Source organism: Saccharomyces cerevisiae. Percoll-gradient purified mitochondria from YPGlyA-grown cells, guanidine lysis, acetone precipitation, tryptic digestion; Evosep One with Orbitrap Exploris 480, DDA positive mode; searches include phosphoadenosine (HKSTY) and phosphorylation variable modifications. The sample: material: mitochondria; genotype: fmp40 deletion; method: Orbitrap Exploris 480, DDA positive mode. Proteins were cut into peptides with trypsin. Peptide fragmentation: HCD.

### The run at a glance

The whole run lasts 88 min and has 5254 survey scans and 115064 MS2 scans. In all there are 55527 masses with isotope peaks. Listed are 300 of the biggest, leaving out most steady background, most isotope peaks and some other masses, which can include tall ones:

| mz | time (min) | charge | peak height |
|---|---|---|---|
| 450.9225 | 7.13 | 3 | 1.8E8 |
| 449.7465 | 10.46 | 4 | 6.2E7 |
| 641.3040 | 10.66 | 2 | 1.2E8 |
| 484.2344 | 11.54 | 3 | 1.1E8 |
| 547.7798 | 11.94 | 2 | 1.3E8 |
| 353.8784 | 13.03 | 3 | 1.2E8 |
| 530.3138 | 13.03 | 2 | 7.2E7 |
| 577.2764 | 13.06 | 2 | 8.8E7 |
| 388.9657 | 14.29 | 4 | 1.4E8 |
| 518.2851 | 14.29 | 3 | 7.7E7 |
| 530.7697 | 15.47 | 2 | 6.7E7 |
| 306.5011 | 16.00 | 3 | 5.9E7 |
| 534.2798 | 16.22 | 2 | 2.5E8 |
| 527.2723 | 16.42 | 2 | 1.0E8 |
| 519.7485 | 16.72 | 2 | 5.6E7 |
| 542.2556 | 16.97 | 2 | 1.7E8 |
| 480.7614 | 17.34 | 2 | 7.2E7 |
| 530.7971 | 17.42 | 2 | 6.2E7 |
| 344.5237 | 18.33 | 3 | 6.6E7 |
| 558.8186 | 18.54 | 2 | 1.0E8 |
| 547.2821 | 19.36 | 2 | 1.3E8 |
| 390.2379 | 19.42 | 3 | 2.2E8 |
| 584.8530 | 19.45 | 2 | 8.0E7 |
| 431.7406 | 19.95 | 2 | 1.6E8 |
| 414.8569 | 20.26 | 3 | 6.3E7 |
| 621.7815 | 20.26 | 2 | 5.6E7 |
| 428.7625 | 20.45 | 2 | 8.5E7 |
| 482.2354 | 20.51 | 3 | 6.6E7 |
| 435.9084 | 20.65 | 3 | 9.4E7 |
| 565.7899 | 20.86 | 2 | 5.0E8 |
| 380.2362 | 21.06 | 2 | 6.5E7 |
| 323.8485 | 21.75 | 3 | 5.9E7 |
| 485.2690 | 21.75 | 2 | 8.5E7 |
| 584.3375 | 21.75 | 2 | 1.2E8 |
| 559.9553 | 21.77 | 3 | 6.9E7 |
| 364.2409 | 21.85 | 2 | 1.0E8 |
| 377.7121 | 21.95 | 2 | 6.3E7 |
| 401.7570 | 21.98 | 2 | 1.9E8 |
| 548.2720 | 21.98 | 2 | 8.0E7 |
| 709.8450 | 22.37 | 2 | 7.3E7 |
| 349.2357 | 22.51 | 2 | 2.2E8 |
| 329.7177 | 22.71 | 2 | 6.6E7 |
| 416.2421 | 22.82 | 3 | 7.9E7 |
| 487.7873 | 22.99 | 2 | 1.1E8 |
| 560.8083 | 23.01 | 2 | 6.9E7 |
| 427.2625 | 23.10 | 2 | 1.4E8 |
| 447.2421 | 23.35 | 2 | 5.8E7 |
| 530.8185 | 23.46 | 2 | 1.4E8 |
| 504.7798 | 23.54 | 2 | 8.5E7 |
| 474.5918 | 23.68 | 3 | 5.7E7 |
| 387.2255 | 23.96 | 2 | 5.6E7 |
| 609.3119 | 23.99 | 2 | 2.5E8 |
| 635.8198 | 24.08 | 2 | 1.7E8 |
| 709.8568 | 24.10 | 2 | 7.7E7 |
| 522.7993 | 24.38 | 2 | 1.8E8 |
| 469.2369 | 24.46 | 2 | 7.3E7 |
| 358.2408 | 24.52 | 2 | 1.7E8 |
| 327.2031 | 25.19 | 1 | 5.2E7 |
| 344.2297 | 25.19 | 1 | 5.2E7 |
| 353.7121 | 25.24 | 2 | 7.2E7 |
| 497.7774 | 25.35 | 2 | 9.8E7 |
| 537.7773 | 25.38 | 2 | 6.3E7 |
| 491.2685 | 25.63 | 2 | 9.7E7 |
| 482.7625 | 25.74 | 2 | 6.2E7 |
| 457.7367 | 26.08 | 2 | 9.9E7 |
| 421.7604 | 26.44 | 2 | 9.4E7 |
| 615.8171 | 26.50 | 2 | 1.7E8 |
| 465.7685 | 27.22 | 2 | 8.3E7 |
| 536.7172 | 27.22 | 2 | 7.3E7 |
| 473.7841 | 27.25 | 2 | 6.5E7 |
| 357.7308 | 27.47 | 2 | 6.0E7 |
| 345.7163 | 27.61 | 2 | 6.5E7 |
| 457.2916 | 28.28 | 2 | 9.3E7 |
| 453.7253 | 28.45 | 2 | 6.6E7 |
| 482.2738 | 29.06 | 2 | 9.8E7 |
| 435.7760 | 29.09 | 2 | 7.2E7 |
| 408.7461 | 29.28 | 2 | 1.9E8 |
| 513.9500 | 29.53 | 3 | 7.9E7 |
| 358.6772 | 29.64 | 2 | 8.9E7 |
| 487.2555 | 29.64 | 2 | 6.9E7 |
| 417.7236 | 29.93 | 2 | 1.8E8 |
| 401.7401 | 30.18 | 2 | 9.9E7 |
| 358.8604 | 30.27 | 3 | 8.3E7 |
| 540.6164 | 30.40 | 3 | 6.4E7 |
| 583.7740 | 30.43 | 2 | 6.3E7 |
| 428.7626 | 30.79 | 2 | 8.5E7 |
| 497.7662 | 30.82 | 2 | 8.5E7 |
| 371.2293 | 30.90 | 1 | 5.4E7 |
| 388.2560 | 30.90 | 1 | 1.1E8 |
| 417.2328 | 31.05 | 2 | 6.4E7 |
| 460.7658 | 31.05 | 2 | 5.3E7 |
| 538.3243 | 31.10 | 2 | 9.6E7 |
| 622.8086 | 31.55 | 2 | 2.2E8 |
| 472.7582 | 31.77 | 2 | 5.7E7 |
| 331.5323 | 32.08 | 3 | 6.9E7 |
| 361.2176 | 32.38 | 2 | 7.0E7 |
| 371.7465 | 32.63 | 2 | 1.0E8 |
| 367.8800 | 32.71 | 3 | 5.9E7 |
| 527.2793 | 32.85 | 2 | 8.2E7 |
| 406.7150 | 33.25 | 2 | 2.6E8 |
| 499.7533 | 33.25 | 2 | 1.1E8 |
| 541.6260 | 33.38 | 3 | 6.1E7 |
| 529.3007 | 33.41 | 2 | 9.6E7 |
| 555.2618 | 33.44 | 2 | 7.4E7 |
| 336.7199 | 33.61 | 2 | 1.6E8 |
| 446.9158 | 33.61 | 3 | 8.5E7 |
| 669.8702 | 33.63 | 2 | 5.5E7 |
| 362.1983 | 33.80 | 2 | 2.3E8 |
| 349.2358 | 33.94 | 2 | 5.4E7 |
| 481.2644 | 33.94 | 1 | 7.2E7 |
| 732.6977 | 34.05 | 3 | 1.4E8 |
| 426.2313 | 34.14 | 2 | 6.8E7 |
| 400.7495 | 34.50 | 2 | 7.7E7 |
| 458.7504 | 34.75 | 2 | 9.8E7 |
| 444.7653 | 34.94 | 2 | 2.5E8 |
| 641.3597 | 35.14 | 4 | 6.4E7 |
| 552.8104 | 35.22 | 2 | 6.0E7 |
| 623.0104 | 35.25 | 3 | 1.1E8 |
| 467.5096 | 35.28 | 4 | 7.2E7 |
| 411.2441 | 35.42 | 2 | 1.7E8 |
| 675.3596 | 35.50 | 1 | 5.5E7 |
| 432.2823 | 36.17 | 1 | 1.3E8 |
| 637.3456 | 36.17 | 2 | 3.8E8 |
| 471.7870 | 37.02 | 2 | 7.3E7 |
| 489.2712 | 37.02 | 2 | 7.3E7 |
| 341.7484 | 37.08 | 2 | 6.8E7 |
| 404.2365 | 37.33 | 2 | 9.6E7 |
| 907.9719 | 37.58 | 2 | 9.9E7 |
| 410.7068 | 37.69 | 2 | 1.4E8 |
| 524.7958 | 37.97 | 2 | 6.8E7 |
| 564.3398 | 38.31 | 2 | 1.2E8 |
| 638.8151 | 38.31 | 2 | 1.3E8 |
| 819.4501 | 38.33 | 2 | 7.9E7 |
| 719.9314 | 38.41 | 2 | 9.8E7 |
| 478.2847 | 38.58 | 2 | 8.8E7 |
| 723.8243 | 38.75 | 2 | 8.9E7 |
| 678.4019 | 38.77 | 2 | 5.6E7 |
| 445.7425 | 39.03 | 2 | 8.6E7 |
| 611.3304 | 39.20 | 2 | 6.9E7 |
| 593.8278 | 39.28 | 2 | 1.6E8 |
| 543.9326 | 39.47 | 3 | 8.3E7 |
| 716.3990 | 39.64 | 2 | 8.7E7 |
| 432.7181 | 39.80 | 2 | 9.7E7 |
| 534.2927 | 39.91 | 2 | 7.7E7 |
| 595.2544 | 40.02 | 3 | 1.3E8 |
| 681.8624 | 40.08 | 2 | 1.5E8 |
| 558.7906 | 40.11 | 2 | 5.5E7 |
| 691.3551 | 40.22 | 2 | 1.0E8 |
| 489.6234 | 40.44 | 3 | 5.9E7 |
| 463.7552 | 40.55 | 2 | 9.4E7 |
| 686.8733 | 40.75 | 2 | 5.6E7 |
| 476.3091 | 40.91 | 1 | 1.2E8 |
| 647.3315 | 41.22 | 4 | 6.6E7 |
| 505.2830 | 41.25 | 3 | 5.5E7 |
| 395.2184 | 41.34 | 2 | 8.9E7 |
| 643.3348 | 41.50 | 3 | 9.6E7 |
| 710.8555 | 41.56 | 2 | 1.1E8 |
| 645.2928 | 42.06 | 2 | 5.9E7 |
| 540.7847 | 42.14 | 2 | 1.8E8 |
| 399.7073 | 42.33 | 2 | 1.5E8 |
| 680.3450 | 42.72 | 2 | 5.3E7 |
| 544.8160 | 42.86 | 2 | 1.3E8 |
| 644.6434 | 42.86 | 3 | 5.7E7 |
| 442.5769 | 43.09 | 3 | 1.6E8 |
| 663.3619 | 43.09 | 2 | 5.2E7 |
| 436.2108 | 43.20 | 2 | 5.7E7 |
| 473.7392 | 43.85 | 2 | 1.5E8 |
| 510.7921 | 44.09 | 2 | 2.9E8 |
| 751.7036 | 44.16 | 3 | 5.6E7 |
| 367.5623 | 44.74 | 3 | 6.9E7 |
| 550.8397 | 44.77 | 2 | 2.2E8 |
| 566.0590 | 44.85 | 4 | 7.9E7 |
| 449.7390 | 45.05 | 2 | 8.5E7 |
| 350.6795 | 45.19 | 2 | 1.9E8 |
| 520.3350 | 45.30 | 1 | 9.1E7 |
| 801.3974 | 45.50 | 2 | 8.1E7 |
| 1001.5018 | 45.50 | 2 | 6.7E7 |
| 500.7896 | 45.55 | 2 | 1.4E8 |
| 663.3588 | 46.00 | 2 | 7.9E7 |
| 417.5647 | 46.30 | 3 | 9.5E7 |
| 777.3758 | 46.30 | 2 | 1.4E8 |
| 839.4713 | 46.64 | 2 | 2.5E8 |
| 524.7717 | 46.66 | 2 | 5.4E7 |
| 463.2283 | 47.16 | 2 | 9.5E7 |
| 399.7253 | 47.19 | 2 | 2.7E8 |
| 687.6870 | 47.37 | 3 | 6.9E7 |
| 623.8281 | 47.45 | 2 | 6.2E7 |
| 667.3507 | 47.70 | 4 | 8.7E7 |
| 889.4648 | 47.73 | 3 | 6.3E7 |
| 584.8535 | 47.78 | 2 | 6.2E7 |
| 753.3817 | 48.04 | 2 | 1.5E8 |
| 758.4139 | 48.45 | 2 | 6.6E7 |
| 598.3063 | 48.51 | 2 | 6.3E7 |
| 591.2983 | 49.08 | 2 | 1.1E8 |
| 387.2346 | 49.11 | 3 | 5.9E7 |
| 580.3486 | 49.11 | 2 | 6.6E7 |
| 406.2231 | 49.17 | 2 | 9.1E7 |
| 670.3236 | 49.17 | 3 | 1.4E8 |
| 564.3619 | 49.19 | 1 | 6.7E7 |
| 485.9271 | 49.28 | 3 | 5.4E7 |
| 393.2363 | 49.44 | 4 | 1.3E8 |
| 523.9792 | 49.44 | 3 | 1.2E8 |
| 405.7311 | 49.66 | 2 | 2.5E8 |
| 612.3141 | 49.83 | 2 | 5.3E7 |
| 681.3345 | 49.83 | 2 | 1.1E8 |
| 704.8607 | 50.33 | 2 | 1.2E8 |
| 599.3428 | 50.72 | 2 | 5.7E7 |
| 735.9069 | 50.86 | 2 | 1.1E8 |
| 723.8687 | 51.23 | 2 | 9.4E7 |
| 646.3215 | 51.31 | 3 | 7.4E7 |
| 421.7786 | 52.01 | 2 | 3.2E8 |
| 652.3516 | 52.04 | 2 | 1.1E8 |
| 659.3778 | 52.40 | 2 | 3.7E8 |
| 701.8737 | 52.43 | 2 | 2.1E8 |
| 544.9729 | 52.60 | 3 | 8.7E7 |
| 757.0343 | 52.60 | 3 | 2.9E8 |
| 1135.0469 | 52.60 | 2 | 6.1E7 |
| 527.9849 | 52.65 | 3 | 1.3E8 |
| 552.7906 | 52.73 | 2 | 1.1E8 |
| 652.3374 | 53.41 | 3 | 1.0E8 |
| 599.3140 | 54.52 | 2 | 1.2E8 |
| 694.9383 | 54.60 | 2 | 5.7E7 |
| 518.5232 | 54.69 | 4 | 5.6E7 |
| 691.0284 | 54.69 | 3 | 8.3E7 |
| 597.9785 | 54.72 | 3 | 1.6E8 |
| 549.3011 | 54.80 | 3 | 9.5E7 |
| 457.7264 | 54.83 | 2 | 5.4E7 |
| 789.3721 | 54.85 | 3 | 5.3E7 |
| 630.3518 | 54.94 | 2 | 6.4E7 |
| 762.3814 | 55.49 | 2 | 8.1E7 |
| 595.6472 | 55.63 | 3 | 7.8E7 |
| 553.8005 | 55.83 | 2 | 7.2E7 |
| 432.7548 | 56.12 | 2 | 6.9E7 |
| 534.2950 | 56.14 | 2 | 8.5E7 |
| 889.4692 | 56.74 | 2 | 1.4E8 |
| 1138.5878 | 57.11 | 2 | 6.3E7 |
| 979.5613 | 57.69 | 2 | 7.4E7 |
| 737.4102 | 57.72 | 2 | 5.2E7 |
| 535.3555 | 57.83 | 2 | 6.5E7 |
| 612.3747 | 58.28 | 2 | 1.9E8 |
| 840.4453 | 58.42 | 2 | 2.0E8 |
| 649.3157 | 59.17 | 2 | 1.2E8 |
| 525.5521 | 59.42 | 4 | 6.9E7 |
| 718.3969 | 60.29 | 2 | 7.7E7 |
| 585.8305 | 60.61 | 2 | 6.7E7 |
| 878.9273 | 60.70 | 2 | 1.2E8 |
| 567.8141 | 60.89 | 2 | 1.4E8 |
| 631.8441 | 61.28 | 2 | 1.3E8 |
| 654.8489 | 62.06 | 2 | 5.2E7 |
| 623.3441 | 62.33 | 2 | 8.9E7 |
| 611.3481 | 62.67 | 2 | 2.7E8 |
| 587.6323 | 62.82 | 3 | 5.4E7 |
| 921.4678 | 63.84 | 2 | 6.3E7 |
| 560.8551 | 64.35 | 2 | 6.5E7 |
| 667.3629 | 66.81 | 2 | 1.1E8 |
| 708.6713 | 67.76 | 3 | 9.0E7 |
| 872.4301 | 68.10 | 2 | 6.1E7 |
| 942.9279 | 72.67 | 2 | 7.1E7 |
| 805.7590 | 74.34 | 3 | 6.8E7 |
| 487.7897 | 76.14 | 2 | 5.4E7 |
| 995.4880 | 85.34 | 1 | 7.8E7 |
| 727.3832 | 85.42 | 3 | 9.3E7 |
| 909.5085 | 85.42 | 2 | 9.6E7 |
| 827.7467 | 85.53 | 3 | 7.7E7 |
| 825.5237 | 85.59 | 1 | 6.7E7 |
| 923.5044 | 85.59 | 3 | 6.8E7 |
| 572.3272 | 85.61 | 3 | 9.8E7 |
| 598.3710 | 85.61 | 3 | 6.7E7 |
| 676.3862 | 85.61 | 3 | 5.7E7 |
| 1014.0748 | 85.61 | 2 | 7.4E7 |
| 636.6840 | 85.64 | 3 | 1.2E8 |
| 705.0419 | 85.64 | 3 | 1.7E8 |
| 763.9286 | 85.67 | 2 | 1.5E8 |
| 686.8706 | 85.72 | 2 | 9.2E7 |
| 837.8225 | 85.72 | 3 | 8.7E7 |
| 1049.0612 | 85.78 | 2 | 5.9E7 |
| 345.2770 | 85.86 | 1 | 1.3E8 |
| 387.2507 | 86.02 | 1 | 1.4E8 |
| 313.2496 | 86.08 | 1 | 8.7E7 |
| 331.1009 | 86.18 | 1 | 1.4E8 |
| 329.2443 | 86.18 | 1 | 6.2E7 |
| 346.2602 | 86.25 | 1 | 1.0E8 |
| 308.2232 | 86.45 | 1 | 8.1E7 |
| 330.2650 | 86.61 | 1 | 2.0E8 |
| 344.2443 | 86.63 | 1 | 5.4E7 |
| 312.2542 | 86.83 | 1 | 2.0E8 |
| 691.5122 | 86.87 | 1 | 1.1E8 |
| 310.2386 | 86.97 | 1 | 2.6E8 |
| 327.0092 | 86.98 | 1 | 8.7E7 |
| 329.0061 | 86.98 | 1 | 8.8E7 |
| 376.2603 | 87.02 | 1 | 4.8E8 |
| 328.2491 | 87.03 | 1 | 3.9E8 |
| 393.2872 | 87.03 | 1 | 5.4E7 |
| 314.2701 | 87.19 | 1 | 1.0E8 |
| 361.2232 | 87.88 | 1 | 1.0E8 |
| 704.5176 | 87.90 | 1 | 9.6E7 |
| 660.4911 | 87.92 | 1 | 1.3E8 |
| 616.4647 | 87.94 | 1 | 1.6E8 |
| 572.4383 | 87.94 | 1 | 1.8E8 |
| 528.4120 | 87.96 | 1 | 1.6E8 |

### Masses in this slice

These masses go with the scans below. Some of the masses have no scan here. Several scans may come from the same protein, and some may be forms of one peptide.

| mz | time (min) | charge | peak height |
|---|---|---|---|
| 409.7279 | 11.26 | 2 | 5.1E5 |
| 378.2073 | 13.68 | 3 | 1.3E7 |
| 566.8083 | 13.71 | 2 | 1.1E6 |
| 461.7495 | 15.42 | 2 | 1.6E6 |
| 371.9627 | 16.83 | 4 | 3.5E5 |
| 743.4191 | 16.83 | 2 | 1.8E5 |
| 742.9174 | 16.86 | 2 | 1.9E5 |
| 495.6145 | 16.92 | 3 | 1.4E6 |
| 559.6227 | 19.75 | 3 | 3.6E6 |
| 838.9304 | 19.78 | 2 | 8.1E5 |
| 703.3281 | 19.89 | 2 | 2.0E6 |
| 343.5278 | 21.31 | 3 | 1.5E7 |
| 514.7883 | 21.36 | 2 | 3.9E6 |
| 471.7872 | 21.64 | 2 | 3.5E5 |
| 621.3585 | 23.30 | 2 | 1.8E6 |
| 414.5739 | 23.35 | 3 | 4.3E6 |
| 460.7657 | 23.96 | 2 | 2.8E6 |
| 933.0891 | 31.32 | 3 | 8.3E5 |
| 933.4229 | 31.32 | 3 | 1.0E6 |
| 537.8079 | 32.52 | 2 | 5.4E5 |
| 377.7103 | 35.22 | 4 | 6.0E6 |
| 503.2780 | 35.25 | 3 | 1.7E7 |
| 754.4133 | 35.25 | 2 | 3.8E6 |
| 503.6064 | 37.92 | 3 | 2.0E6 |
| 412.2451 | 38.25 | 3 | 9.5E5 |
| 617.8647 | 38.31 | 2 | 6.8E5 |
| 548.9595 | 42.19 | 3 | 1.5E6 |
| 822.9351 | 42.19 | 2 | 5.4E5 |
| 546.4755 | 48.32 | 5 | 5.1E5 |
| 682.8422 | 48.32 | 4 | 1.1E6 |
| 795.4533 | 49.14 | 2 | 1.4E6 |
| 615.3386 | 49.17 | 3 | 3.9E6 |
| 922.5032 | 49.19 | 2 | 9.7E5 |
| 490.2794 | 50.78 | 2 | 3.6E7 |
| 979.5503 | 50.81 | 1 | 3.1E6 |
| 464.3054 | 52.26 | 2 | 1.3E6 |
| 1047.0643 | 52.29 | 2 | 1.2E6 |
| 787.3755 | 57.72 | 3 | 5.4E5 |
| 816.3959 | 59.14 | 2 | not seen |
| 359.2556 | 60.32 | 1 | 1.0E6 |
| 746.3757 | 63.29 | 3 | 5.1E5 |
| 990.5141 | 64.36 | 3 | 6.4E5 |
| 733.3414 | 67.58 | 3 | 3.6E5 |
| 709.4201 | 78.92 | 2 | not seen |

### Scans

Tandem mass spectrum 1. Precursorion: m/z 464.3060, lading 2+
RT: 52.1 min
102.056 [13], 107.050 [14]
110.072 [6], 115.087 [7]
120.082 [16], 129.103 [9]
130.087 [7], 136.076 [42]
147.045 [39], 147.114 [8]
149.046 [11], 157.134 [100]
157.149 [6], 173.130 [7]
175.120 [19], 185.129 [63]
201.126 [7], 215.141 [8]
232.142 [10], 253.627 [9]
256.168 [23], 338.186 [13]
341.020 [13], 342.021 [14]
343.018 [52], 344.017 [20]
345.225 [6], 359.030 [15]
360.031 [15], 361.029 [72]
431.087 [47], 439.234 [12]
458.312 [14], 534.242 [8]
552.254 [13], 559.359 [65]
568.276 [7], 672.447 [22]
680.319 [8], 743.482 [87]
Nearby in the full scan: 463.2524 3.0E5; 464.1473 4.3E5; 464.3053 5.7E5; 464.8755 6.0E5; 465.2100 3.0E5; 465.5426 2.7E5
Ion assignments: {"175.120": "y1", "232.142": "y2", "345.225": "y3", "458.312": "y4", "559.359": "y5", "672.447": "y6", "743.482": "y7", "185.129": "b2", "256.168": "b3", "157.134": "a2", "215.141": "IT internal"}
Top candidate: AIAITLIGR [firm]

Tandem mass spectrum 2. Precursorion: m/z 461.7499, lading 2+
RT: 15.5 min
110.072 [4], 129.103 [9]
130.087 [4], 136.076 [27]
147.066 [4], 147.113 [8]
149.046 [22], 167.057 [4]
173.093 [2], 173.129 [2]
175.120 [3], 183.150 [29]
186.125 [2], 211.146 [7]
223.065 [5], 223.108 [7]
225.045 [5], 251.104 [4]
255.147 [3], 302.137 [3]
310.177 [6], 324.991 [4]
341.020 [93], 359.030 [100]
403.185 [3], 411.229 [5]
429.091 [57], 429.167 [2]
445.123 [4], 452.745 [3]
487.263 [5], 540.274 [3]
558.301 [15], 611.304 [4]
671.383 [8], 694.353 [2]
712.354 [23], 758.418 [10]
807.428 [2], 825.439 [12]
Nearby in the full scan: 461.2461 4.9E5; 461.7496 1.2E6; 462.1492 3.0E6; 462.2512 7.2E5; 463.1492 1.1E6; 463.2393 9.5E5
Ion assignments: {"147.113": "y1", "310.177": "y2", "411.229": "y3", "540.274": "y4", "611.304": "y5", "712.354": "y6", "825.439": "y7", "211.146": "b2", "129.103": "y1-H2O", "130.087": "y1-NH3", "694.353": "y6-H2O", "807.428": "y7-H2O", "183.150": "a2", "452.745": "prec-H2O^2", "302.137": "TAE internal", "403.185": "TAET internal", "136.076": "immonium Y"}
Top candidate: PLTAETYK [firm]

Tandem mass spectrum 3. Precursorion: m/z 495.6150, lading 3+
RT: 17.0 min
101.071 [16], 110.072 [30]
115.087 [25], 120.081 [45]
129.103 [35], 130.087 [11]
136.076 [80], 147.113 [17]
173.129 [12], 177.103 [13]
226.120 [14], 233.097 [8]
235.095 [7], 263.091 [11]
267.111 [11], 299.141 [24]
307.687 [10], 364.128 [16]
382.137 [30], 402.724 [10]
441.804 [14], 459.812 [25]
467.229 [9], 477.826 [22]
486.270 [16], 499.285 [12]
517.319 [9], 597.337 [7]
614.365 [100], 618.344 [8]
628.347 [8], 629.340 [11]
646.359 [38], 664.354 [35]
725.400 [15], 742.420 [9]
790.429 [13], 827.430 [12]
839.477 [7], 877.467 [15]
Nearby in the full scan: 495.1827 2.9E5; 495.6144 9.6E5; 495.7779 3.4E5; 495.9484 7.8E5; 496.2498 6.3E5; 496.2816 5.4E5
Ion assignments: {"147.113": "y1", "614.365": "y5", "307.687": "y5^2", "742.420": "y6", "839.477": "y7", "499.285": "b4", "646.359": "b5", "129.103": "y1-H2O", "130.087": "y1-NH3", "597.337": "y5-NH3", "628.347": "b5-H2O", "725.400": "b6-H2O", "101.071": "immonium Q", "120.081": "immonium F"}
Top candidate: KLQEFPQPVRDK [firm]

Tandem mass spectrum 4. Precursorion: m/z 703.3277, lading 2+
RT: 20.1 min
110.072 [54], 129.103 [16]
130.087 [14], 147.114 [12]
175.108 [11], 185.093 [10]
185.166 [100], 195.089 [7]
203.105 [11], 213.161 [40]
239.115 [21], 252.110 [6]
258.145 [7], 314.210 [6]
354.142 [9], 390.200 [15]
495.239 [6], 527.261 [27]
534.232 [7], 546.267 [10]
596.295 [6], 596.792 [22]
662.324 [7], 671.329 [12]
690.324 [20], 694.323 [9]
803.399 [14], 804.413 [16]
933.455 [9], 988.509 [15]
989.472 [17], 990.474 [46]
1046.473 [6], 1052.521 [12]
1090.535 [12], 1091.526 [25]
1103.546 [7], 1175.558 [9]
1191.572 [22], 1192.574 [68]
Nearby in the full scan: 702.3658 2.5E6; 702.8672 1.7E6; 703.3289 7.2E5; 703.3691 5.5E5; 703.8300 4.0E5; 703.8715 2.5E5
Ion assignments: {"147.114": "y1", "1052.521": "y9", "239.115": "b2", "354.142": "b3", "129.103": "y1-H2O", "130.087": "y1-NH3", "258.145": "y2-NH3", "690.324": "y6-NH3", "988.509": "y9-CH4SO", "534.232": "b5-H2O", "671.329": "prec-CH4SO^2", "694.323": "prec-H2O^2", "110.072": "immonium H"}
Top candidate: HTDPTFGM(ox)DLQK [good]

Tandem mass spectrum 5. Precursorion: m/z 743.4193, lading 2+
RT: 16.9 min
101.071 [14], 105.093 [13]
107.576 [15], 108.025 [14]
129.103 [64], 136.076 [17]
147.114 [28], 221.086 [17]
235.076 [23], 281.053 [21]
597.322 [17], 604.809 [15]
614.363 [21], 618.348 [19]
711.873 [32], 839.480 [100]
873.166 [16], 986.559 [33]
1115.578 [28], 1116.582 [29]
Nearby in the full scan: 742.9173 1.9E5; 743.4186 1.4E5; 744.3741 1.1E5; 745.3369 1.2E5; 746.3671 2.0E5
Ion assignments: {"147.114": "y1", "614.363": "y5", "839.480": "y7", "986.559": "y8", "1115.578": "y9", "129.103": "y1-H2O", "101.071": "immonium Q", "1116.582": "y9+i"}
Top candidate: KLQEFPQPVRDK as its M+1 isotope [good]

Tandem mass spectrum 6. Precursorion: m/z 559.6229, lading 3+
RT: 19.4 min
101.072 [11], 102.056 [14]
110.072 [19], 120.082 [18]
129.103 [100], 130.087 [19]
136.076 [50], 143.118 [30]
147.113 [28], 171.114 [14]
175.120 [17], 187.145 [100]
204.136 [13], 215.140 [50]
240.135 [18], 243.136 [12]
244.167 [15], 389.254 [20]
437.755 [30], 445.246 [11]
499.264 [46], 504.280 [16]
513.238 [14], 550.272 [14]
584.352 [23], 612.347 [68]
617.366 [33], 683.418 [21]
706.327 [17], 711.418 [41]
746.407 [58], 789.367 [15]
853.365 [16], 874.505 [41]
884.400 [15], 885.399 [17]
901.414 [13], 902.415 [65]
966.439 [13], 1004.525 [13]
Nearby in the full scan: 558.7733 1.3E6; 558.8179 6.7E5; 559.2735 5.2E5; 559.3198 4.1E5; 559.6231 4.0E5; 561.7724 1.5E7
Ion assignments: {"147.113": "y1", "445.246": "y5", "706.327": "y7", "853.365": "y8", "966.439": "y9", "499.264": "b5", "612.347": "b6", "711.418": "b7", "129.103": "y1-H2O", "130.087": "y1-NH3", "584.352": "a6"}
Top candidate: RSPTGIVLM(ox)NM(ox)GGPSK [good]

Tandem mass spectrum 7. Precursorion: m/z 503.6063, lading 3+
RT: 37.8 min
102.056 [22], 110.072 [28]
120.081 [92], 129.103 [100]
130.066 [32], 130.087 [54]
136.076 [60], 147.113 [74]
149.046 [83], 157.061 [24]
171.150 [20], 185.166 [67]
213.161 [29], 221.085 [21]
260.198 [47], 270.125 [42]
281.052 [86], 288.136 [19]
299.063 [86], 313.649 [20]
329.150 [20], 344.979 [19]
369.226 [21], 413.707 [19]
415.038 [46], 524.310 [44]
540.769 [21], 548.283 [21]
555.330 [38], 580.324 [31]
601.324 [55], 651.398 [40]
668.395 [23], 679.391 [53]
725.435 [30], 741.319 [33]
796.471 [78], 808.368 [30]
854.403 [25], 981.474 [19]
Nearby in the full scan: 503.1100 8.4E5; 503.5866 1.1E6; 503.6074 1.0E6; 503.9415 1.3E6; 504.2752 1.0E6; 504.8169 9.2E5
Ion assignments: {"147.113": "y1", "260.198": "y2", "524.310": "y4", "129.103": "y1-H2O", "130.087": "y1-NH3", "313.649": "b5-H2O^2", "741.319": "b6-H2O", "854.403": "b7-H2O", "102.056": "a1", "136.076": "immonium Y"}
Top candidate: EKDRN(deam)DLITYLK [fair]

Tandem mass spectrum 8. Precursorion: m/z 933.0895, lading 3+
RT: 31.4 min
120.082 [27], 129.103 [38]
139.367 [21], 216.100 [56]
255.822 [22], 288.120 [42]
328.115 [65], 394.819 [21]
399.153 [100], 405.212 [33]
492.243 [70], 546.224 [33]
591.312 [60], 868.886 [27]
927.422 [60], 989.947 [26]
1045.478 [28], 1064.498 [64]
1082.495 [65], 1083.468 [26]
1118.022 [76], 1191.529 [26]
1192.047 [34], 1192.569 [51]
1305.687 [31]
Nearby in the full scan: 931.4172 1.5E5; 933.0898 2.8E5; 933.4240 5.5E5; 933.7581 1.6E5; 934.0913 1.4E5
Ion assignments: {"405.212": "y4", "492.243": "y5", "591.312": "y6", "1064.498": "y11", "1192.569": "y12", "1305.687": "y13", "989.947": "y19^2", "1082.495": "y21^2", "1118.022": "y22^2", "1191.529": "y23^2", "216.100": "b2", "129.103": "y1-H2O", "1045.478": "y20-NH3^2", "328.115": "b3-NH3", "399.153": "b4-NH3", "546.224": "b5-NH3", "927.422": "prec-NH3^3", "288.120": "SEA internal", "120.082": "immonium F"}
Top candidate: QSEAFAGQNEDEADLKDDGSVVSGSNK [good]

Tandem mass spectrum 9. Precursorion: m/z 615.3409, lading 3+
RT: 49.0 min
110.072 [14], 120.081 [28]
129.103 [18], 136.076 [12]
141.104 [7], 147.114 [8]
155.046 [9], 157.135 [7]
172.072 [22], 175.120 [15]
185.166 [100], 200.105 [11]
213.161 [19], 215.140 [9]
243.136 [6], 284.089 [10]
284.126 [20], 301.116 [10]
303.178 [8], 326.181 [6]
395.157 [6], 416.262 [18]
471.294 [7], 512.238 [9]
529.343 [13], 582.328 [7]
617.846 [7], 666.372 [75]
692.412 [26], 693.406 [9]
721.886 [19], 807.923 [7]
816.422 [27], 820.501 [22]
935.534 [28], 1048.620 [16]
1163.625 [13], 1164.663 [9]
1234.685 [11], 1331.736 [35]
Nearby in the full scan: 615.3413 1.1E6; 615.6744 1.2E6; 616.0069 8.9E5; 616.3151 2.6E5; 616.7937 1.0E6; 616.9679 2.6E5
Ion assignments: {"175.120": "y1", "303.178": "y2", "416.262": "y3", "529.343": "y4", "692.412": "y5", "820.501": "y6", "935.534": "y7", "1048.620": "y8", "582.328": "y9^2", "1234.685": "y10", "617.846": "y10^2", "1331.736": "y11", "666.372": "y11^2", "816.422": "y14^2", "213.161": "b2", "721.886": "y12-H2O^2", "185.166": "a2", "172.072": "GN internal", "284.126": "PAD internal", "301.116": "GNE internal", "512.238": "PADID internal", "136.076": "immonium Y"}
Top candidate: LVGNEPADIDKYIIQR [firm]

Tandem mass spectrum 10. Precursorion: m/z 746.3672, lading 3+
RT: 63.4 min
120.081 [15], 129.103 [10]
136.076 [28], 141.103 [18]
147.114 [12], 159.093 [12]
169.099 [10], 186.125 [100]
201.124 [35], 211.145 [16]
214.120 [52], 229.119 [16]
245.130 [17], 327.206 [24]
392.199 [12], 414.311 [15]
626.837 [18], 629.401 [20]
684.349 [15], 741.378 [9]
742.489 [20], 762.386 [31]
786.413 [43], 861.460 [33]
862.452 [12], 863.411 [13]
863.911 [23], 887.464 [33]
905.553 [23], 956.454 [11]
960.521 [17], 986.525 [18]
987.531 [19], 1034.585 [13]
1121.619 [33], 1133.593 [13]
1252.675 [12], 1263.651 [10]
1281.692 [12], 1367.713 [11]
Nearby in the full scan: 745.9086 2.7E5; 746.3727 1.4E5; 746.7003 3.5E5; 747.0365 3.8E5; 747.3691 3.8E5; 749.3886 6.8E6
Ion assignments: {"147.114": "y1", "414.311": "y3", "629.401": "y5", "742.489": "y6", "905.553": "y7", "1034.585": "y8", "1121.619": "y9", "1252.675": "y10", "626.837": "y10^2", "214.120": "b2", "327.206": "b3", "129.103": "y1-H2O", "186.125": "a2", "136.076": "immonium Y", "159.093": "immonium W"}
Top candidate: NVLWDENNMSEYLTNPK(me3)K [good]

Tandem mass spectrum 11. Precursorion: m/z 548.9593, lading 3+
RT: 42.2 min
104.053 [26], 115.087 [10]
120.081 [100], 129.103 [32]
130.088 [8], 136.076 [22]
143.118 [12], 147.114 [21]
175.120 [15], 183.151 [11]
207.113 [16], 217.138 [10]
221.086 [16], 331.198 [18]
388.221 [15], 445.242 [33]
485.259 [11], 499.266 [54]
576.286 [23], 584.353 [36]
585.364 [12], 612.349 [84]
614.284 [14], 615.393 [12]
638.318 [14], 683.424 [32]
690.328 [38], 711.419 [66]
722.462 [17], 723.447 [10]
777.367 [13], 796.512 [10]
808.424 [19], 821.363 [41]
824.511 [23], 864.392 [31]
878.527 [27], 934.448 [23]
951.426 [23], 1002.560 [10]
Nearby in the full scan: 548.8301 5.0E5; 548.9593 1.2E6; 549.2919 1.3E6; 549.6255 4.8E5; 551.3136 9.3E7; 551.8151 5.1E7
Against scan 6, the neutral mass is about 31.99 Da lighter. Shared peaks include that scan's b5, b6, b7, y1 and y5. Shifted by that mass: that scan's y8 to 821.363, y9 to 934.448.
Ion assignments: {"147.114": "y1", "331.198": "y3", "388.221": "y4", "445.242": "y5", "576.286": "y6", "690.328": "y7", "821.363": "y8", "934.448": "y9", "499.266": "b5", "612.349": "b6", "711.419": "b7", "824.511": "b8", "129.103": "y1-H2O", "130.088": "y1-NH3", "584.353": "a6", "683.424": "a7", "796.512": "a8", "104.053": "immonium M"}
Top candidate: RSPTGIVLMNMGGPSK [firm]

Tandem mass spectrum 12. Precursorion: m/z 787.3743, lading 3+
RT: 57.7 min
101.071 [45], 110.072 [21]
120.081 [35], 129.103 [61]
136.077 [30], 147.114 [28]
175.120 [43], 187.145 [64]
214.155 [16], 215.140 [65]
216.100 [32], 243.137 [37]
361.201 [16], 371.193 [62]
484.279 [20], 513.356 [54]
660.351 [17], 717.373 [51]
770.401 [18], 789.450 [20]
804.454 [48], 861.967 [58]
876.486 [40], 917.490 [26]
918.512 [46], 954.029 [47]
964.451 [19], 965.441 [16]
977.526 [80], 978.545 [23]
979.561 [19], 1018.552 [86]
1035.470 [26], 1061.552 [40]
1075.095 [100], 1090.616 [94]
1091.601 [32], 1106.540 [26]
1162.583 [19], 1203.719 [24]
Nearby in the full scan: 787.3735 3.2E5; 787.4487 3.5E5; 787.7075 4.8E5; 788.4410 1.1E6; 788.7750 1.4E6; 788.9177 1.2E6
Ion assignments: {"175.120": "y1", "361.201": "y2", "717.373": "y5", "917.490": "y7", "1061.552": "y9", "1162.583": "y10", "216.100": "b2", "101.071": "immonium Q", "110.072": "immonium H", "120.081": "immonium F", "136.077": "immonium Y"}
Top candidate: SQYPHFSYSTTGSSINELWR [good]

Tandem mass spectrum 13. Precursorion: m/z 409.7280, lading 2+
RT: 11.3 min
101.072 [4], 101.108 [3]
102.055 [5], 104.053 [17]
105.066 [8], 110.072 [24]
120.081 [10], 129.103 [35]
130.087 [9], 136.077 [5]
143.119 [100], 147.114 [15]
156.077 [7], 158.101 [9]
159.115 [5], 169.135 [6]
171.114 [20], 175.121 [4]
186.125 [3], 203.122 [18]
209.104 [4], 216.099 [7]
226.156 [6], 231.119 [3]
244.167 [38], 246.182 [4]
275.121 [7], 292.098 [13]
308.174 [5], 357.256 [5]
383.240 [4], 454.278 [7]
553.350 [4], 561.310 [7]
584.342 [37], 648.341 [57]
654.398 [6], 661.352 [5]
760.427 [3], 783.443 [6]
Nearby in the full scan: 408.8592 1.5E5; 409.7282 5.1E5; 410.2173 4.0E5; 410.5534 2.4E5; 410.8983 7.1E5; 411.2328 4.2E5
Ion assignments: {"147.114": "y1", "244.167": "y2", "357.256": "y3", "561.310": "y5", "648.341": "y6", "171.114": "b2", "129.103": "y1-H2O", "130.087": "y1-NH3", "226.156": "y2-H2O", "584.342": "y6-CH4SO", "143.119": "a2", "292.098": "SGM(ox) internal", "101.108": "immonium K", "104.053": "immonium M"}
Top candidate: AVSGM(ox)LPK [firm]
Likely interfering peptide: MVSQETVAHVK, charge 3, m/z 410.22; its peaks: b2 231.119, y2 246.182, y3 383.240, y4 454.278, y5 553.350, y6 654.398, y7 783.443

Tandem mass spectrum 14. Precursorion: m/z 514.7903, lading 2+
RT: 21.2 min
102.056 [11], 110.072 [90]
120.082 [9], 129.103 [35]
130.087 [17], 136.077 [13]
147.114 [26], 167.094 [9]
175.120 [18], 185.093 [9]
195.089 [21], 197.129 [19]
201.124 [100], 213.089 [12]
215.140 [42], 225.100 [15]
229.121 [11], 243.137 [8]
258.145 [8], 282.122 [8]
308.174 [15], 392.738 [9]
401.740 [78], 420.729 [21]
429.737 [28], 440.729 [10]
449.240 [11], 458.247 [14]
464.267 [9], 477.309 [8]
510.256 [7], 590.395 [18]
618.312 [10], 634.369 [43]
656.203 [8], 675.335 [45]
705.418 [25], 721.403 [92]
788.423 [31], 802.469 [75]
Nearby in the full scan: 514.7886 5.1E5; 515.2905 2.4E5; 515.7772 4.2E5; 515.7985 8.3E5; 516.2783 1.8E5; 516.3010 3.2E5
Ion assignments: {"175.120": "y1", "464.267": "y4", "634.369": "y6", "721.403": "y7", "429.737": "y8^2", "458.247": "y9^2", "308.174": "b3", "420.729": "y8-H2O^2", "449.240": "y9-H2O^2", "258.145": "SGL internal", "282.122": "GHS internal", "110.072": "immonium H", "120.082": "immonium F"}
Top candidate: IGHSGLAFAR [firm]

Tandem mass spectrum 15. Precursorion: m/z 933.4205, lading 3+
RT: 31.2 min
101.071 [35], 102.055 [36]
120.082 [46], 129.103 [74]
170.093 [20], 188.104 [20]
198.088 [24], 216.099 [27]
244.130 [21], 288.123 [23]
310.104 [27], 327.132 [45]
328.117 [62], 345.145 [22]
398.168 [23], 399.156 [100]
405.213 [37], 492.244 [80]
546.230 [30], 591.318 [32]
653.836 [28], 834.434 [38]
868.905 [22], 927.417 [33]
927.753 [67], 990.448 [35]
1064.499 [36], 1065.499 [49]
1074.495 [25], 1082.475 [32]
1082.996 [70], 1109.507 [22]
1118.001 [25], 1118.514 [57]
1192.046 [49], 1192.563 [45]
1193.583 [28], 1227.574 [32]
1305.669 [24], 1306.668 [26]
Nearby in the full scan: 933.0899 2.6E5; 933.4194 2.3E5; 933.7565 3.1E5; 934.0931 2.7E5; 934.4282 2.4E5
Ion assignments: no assignments
Top candidate: no confident match

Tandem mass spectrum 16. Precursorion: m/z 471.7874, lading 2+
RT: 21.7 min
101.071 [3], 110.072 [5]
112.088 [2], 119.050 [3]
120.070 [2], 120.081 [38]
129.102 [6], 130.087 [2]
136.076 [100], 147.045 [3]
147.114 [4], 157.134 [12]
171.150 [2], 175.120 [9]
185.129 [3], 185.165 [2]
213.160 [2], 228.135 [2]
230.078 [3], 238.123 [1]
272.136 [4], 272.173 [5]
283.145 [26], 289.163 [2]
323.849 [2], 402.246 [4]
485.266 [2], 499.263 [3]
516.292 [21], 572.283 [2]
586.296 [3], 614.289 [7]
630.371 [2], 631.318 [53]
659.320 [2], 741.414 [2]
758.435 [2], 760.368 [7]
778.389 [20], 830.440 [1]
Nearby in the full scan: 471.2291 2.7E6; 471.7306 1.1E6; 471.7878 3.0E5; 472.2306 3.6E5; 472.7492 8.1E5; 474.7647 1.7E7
Ion assignments: {"147.114": "y1", "630.371": "y6", "758.435": "y7", "185.129": "b2", "129.102": "y1-H2O", "130.087": "y1-NH3", "741.414": "y7-NH3", "157.134": "a2", "101.071": "immonium Q"}
Top candidate: AIQGEIIAK [good]

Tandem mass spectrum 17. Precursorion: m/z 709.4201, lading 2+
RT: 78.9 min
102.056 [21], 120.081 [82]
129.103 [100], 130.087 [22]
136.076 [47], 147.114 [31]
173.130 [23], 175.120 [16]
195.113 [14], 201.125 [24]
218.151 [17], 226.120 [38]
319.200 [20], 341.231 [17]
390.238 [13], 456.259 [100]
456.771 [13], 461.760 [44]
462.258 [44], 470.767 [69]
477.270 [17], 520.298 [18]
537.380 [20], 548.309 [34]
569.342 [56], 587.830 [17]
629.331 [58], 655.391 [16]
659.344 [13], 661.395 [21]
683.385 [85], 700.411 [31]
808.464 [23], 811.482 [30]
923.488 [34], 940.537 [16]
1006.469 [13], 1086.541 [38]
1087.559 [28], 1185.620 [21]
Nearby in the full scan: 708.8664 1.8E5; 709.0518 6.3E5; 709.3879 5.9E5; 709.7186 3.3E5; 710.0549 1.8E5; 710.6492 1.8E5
Ion assignments: {"175.120": "y1", "201.125": "b2", "548.309": "b5", "940.537": "y8-NH3", "470.767": "y8-NH3^2", "173.130": "a2", "700.411": "prec-H2O^2", "120.081": "immonium F"}
Top candidate: TVIFSNLINQLR [fair]
Likely interfering peptide: RAIDLNKEVYDFLASATAK, charge 3, m/z 709.05; its peaks: y1 147.114, y2 218.151, y3 319.200, b3 341.231, y4 390.238, b4 456.259, y5 477.270, b5 569.342, b6 683.385, b7 811.482, y9 923.488, y10 1086.541, y11 1185.620

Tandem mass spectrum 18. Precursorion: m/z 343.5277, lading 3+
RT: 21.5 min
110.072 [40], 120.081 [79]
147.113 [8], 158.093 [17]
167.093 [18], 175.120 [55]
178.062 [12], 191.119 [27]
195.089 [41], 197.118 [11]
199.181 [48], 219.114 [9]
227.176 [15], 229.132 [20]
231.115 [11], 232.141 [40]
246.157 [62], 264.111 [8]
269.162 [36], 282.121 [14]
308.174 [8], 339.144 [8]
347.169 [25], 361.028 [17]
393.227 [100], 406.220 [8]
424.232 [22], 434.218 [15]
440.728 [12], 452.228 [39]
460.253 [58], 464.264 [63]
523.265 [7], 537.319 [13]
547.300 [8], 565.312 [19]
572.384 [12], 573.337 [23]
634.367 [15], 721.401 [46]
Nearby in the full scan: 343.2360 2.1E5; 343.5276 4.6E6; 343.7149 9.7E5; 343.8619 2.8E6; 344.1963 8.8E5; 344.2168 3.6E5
The same neutral mass as scan 14, at another charge and at about the same time. Shared peaks include scan 14's b3, y1, y4, y6 and y7.
Ion assignments: {"175.120": "y1", "246.157": "y2", "393.227": "y3", "197.118": "y3^2", "464.264": "y4", "634.367": "y6", "721.401": "y7", "308.174": "b3", "452.228": "b5", "565.312": "b6", "158.093": "y1-NH3", "229.132": "y2-NH3", "434.218": "b5-H2O", "547.300": "b6-H2O", "424.232": "a5", "537.319": "a6", "167.093": "GH-CO internal", "191.119": "AF-CO internal", "195.089": "GH internal", "219.114": "AF internal", "264.111": "GHS-H2O internal", "282.121": "GHS internal", "339.144": "GHSG internal", "110.072": "immonium H", "120.081": "immonium F"}
Top candidate: IGHSGLAFAR [firm]

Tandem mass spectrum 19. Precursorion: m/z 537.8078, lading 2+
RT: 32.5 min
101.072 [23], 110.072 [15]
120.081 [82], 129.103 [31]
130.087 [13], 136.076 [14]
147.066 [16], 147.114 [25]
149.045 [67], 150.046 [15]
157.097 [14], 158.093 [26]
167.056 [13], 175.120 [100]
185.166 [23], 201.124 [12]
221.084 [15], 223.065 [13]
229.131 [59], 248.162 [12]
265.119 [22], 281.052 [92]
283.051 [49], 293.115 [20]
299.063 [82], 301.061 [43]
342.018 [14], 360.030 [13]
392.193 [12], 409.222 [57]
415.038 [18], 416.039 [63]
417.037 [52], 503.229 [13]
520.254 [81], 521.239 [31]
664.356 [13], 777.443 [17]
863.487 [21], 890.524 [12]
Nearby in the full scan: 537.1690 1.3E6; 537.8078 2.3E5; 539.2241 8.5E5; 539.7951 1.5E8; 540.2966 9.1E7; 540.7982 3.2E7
Ion assignments: {"147.114": "y1", "664.356": "y6", "777.443": "y7", "890.524": "y8", "129.103": "y1-H2O", "130.087": "y1-NH3", "157.097": "a2"}
Top candidate: SPLLLTSSEK [good]

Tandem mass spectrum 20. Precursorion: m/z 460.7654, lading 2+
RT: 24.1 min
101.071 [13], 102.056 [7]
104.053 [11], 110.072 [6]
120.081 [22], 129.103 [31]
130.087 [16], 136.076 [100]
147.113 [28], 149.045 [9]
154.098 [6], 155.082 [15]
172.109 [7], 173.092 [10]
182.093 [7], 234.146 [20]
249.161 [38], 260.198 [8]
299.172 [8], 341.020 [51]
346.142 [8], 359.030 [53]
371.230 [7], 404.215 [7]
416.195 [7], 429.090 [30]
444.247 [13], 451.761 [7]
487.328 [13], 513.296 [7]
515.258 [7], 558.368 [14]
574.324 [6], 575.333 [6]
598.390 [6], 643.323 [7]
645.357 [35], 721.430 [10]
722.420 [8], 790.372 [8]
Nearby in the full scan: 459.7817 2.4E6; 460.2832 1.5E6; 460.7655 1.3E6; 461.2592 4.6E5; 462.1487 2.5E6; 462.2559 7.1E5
Ion assignments: {"147.113": "y1", "260.198": "y2", "487.328": "y4", "558.368": "y5", "721.430": "y6", "129.103": "y1-H2O", "130.087": "y1-NH3", "371.230": "y3-NH3", "182.093": "b2-H2O", "346.142": "b3-NH3", "416.195": "b4-H2O", "515.258": "b5-H2O", "643.323": "b6-H2O", "101.071": "a1", "172.109": "a2", "451.761": "prec-H2O^2", "299.172": "AVQ internal", "136.076": "immonium Y"}
Top candidate: QAYAVQLK [firm]

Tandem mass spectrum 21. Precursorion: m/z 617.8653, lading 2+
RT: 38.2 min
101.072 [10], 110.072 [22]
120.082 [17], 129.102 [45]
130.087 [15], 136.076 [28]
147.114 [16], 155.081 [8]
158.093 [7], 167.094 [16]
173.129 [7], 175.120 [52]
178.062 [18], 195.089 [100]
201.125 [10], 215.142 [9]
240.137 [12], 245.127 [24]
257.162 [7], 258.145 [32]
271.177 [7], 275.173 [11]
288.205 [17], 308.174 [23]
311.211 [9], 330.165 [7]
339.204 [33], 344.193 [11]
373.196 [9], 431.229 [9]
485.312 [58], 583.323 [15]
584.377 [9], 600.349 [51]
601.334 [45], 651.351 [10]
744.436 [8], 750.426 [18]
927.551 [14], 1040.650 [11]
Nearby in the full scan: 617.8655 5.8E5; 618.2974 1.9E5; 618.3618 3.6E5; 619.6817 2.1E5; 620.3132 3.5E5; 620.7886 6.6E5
Ion assignments: {"147.114": "y1", "275.173": "y2", "485.312": "y4", "584.377": "y5", "927.551": "y8", "1040.650": "y9", "195.089": "b2", "308.174": "b3", "651.351": "b6", "750.426": "b7", "129.102": "y1-H2O", "130.087": "y1-NH3", "257.162": "y2-H2O", "258.145": "y2-NH3", "167.094": "a2", "215.142": "LT internal", "339.204": "PLQ internal", "101.072": "immonium Q", "110.072": "immonium H"}
Top candidate: GHLTLEVPLQK [firm]

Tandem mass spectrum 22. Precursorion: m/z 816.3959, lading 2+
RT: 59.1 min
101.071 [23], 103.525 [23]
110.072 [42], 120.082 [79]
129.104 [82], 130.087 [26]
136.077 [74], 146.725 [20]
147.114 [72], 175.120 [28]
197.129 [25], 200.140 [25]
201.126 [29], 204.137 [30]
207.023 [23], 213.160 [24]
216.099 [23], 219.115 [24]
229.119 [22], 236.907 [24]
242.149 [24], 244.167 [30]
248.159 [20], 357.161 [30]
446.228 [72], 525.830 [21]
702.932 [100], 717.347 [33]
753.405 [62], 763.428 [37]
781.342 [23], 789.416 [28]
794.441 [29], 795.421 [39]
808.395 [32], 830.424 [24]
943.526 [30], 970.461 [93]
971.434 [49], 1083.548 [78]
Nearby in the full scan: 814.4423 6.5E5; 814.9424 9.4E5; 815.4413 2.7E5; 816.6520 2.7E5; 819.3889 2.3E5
Ion assignments: no assignments
Top candidate: not identified

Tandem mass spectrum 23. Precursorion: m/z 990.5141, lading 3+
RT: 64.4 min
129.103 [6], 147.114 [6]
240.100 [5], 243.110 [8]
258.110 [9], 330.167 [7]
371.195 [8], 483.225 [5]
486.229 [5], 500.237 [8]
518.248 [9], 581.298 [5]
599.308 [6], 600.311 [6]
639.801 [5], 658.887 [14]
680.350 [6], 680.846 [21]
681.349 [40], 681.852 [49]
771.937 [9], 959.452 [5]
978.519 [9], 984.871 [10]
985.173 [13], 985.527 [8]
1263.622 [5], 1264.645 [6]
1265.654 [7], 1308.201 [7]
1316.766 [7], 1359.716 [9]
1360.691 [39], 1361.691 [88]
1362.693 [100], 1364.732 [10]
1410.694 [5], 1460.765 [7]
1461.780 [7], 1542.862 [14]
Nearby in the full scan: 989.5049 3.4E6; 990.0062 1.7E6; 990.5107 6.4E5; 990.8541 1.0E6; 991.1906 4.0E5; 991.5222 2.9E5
Ion assignments: {"147.114": "y1", "1316.766": "y11", "658.887": "y11^2", "1542.862": "y13", "771.937": "y13^2", "243.110": "b2", "129.103": "y1-H2O"}
Top candidate: QNITAFAHEQSSIPEPLKESIFNQLK [tentative]

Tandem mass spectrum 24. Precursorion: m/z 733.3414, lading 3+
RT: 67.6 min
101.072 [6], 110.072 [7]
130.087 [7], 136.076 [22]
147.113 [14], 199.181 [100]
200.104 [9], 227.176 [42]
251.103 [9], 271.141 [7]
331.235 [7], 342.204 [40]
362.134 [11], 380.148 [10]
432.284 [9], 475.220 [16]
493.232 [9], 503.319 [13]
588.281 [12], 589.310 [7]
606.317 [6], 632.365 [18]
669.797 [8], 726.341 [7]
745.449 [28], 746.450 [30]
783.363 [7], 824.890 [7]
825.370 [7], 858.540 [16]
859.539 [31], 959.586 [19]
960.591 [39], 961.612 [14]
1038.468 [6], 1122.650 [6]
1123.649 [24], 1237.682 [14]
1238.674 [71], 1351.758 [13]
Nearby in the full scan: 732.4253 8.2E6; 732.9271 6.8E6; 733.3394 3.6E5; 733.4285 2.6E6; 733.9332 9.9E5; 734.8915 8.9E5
Ion assignments: no assignments
Top candidate: unassigned
Several fragments fit a peptide of similar m/z: ILDYTIIEATAIK, charge 2, m/z 732.43; its peaks: y1 147.113, b2 227.176, y3 331.235, b3 342.204, y4 432.284, y5 503.319, b5 606.317, y6 632.365, y7 745.449

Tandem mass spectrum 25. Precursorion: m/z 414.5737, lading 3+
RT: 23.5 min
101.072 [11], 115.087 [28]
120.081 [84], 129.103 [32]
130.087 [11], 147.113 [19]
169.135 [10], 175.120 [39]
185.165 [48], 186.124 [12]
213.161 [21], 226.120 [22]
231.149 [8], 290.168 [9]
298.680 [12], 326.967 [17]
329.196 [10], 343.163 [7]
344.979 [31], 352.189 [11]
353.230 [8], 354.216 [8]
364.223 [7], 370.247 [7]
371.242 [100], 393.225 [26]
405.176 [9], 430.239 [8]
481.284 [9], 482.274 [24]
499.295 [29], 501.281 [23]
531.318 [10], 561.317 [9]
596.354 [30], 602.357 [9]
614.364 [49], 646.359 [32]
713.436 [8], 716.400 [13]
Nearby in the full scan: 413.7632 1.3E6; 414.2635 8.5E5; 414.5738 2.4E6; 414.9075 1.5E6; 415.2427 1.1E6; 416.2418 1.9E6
Compared with scan 3, this peptide measures about 243.12 Da lighter. Recurring here: scan 3's b4 and b5. Shifted by that mass, divided by the ion's charge: scan 3's y5 to 371.242 (y3 here), y5^2 to 186.124 (y3^2 here), y7 to 596.354 (y5 here).
Ion assignments: {"175.120": "y1", "371.242": "y3", "186.124": "y3^2", "596.354": "y5", "298.680": "y5^2", "370.247": "b3", "499.295": "b4", "646.359": "b5", "353.230": "y3-H2O", "354.216": "y3-NH3", "482.274": "y4-NH3", "290.168": "y5-NH3^2", "481.284": "b4-H2O", "226.120": "PQ internal", "405.176": "QEF internal", "101.072": "immonium Q", "120.081": "immonium F"}
Top candidate: KLQEFPQPVR [firm]

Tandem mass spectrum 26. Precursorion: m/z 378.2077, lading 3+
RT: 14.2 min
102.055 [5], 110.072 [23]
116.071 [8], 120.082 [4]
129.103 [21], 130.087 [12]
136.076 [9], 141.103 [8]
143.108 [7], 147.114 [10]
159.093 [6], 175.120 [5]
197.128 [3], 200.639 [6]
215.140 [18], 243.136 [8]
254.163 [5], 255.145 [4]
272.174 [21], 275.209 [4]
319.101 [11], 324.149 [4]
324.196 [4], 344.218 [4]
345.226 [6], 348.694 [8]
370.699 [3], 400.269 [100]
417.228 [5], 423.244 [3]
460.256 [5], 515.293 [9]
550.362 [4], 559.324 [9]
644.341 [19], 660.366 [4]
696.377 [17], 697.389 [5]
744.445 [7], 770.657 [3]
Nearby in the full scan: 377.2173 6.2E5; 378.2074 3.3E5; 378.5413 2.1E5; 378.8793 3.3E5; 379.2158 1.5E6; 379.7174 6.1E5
Ion assignments: {"175.120": "y1", "345.226": "y3", "460.256": "y4", "559.324": "y5", "696.377": "y6", "348.694": "y6^2", "417.228": "y7^2", "272.174": "a2", "110.072": "immonium H", "159.093": "immonium W"}
Top candidate: LWHHVDVAR [firm]

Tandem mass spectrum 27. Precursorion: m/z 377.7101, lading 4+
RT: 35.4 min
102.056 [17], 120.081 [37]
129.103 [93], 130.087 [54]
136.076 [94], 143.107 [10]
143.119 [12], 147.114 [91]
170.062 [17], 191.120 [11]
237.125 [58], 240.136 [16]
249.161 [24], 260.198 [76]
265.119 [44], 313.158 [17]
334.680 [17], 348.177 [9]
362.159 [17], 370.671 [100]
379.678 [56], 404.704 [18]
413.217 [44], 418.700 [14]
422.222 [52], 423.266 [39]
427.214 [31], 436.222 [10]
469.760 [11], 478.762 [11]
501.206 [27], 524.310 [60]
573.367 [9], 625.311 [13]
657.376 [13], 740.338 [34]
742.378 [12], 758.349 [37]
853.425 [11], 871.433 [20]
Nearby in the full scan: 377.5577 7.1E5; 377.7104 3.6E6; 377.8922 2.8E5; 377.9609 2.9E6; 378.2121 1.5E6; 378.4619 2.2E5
Ion assignments: {"147.114": "y1", "260.198": "y2", "423.266": "y3", "524.310": "y4", "758.349": "b6", "379.678": "b6^2", "871.433": "b7", "436.222": "b7^2", "129.103": "y1-H2O", "130.087": "y1-NH3", "240.136": "b2-H2O", "625.311": "b5-H2O", "313.158": "b5-H2O^2", "740.338": "b6-H2O", "370.671": "b6-H2O^2", "853.425": "b7-H2O", "427.214": "b7-H2O^2", "102.056": "a1", "237.125": "TY-CO internal", "265.119": "TY internal", "501.206": "DRND internal", "136.076": "immonium Y"}
Top candidate: EKDRNDLITYLK [firm]

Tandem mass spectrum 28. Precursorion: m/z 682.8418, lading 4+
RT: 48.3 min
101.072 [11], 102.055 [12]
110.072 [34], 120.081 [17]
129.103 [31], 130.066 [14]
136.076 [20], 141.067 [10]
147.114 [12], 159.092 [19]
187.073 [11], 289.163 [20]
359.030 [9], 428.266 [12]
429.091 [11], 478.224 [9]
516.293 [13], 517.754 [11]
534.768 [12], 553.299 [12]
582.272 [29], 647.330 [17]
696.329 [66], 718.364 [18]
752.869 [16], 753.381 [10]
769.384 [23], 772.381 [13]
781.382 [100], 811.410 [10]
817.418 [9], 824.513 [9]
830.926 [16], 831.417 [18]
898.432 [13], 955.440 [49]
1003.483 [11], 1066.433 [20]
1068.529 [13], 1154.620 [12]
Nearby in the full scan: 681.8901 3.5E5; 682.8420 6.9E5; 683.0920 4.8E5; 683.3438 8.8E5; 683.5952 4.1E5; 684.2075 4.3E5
Ion assignments: {"147.114": "y1", "553.299": "y4", "769.384": "y6", "898.432": "y7", "955.440": "y8", "478.224": "y8^2", "1068.529": "y9", "534.768": "y9^2", "517.754": "b9^2", "582.272": "b10^2", "696.329": "b12^2", "752.869": "b13^2", "781.382": "b14^2", "830.926": "b15^2", "129.103": "y1-H2O", "718.364": "y13-NH3^2", "772.381": "b14-H2O^2", "187.073": "GE internal", "102.055": "immonium E", "110.072": "immonium H", "136.076": "immonium Y"}
Top candidate: TSDHIETLHEIDLGVIGESEYKDK [good]

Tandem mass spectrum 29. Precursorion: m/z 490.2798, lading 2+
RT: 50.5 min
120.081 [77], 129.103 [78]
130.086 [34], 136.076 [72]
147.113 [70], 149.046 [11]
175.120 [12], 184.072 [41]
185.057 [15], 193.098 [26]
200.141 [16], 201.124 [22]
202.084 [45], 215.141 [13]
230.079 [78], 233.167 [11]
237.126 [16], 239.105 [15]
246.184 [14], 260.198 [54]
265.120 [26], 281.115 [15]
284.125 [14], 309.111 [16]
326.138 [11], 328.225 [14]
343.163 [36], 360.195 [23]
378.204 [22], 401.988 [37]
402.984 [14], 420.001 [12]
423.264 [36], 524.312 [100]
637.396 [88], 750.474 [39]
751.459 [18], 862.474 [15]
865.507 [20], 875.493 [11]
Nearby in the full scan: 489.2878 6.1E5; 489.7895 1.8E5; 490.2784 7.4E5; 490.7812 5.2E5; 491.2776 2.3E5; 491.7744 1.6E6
Against scan 27, the neutral mass is about 528.27 Da lighter. Recurring here: that scan's y1, y2, y3 and y4. Shifted by that mass: that scan's b6 to 230.079 (b2 here), b7 to 343.163 (b3 here).
Ion assignments: {"147.113": "y1", "260.198": "y2", "423.264": "y3", "524.312": "y4", "637.396": "y5", "750.474": "y6", "865.507": "y7", "230.079": "b2", "343.163": "b3", "129.103": "y1-H2O", "130.086": "y1-NH3", "326.138": "b3-NH3", "202.084": "a2", "215.141": "IT internal", "237.126": "TY-CO internal", "265.120": "TY internal", "328.225": "LIT internal", "360.195": "ITY-H2O internal", "378.204": "ITY internal", "136.076": "immonium Y"}
Top candidate: NDLITYLK [firm]

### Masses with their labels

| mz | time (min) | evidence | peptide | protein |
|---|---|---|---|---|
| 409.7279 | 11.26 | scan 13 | AVSGM(ox)LPK | MRPL23 |
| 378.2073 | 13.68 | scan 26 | LWHHVDVAR | MRPL23 |
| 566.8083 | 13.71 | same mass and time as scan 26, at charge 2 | LWHHVDVAR | MRPL23 |
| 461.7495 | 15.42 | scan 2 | PLTAETYK | HEM15 |
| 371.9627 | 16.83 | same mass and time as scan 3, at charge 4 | KLQEFPQPVRDK | HEM15 |
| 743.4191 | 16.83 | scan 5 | KLQEFPQPVRDK as its M+1 isotope | HEM15 |
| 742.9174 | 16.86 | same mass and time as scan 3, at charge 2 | KLQEFPQPVRDK | HEM15 |
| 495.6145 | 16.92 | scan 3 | KLQEFPQPVRDK | HEM15 |
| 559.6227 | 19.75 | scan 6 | RSPTGIVLM(ox)NM(ox)GGPSK | HEM15 |
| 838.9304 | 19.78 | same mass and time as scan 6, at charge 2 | RSPTGIVLM(ox)NM(ox)GGPSK | HEM15 |
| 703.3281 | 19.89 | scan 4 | HTDPTFGM(ox)DLQK | FMP46 |
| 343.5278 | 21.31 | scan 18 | IGHSGLAFAR | MRPL23 |
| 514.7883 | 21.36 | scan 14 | IGHSGLAFAR | MRPL23 |
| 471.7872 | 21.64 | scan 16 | AIQGEIIAK | IRC3 |
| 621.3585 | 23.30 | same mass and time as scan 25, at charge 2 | KLQEFPQPVR | HEM15 |
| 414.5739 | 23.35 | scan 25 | KLQEFPQPVR | HEM15 |
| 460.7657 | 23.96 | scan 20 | QAYAVQLK | TOM71 |
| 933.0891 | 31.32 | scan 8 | QSEAFAGQNEDEADLKDDGSVVSGSNK | TOM71 |
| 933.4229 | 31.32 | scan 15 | unlabelled | - |
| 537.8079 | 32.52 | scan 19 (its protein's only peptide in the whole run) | SPLLLTSSEK | JID1 (rests on one peptide) |
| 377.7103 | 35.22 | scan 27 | EKDRNDLITYLK | CYC1 |
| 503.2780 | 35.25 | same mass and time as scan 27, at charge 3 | EKDRNDLITYLK | CYC1 |
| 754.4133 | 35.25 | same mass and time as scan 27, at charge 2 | EKDRNDLITYLK | CYC1 |
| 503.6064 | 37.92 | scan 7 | EKDRN(deam)DLITYLK (uncertain) | CYC1, if the peptide is right |
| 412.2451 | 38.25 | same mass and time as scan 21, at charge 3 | GHLTLEVPLQK | MMT1 |
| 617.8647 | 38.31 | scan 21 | GHLTLEVPLQK | MMT1 |
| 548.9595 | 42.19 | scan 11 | RSPTGIVLMNMGGPSK | HEM15 |
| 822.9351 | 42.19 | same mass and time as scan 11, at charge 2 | RSPTGIVLMNMGGPSK | HEM15 |
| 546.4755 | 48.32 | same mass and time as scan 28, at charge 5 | TSDHIETLHEIDLGVIGESEYKDK | HEM15 |
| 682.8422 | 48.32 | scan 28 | TSDHIETLHEIDLGVIGESEYKDK | HEM15 |
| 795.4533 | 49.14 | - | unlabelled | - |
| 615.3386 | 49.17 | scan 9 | LVGNEPADIDKYIIQR | FMP46 |
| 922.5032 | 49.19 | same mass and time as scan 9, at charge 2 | LVGNEPADIDKYIIQR | FMP46 |
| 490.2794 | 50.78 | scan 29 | NDLITYLK | CYC1 |
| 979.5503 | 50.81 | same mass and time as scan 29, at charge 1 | NDLITYLK | CYC1 |
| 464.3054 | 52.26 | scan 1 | AIAITLIGR | MRPL23 |
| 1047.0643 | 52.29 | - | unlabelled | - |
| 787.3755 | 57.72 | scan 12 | SQYPHFSYSTTGSSINELWR | HEM15 |
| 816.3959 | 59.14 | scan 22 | unlabelled | - |
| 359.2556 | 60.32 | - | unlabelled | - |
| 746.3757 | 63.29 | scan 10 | NVLWDENNMSEYLTNPK(me3)K | CYC1 |
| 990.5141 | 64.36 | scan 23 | QNITAFAHEQSSIPEPLKESIFNQLK (uncertain) | MRPL23, if the peptide is right |
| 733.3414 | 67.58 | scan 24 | unlabelled | - |
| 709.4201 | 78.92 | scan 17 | TVIFSNLINQLR (uncertain) | IRC3, if the peptide is right |

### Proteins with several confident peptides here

- Scans 1, 13, 14, 18 and 26: 4 peptides of Large ribosomal subunit protein uL13m (MRPL23, Q12487). These scans cover residues 5-23, 34-42 and 108-115 of its 163 residues. Scan 23 may belong here too.
- Scans 2, 3, 5, 6, 11, 12, 25 and 28: 6 peptides of Ferrochelatase, mitochondrial (HEM15, P16622). These scans cover residues 36-51, 140-147, 161-180, 216-227 and 309-332 of its 393 residues.
- Scans 4 and 9: 2 peptides of Putative redox protein FMP46, mitochondrial (FMP46, P36141). These scans cover residues 85-96 and 117-132 of its 133 residues.
- Scans 8 and 20: 2 peptides of Protein TOM71 (TOM71, P38825). These scans cover residues 54-80 and 124-131 of its 639 residues.
- Scans 10, 27 and 29: 3 peptides of Cytochrome c isoform 1 (CYC1, P00044). These scans cover residues 62-79 and 94-105 of its 109 residues. Scan 7 may belong here too.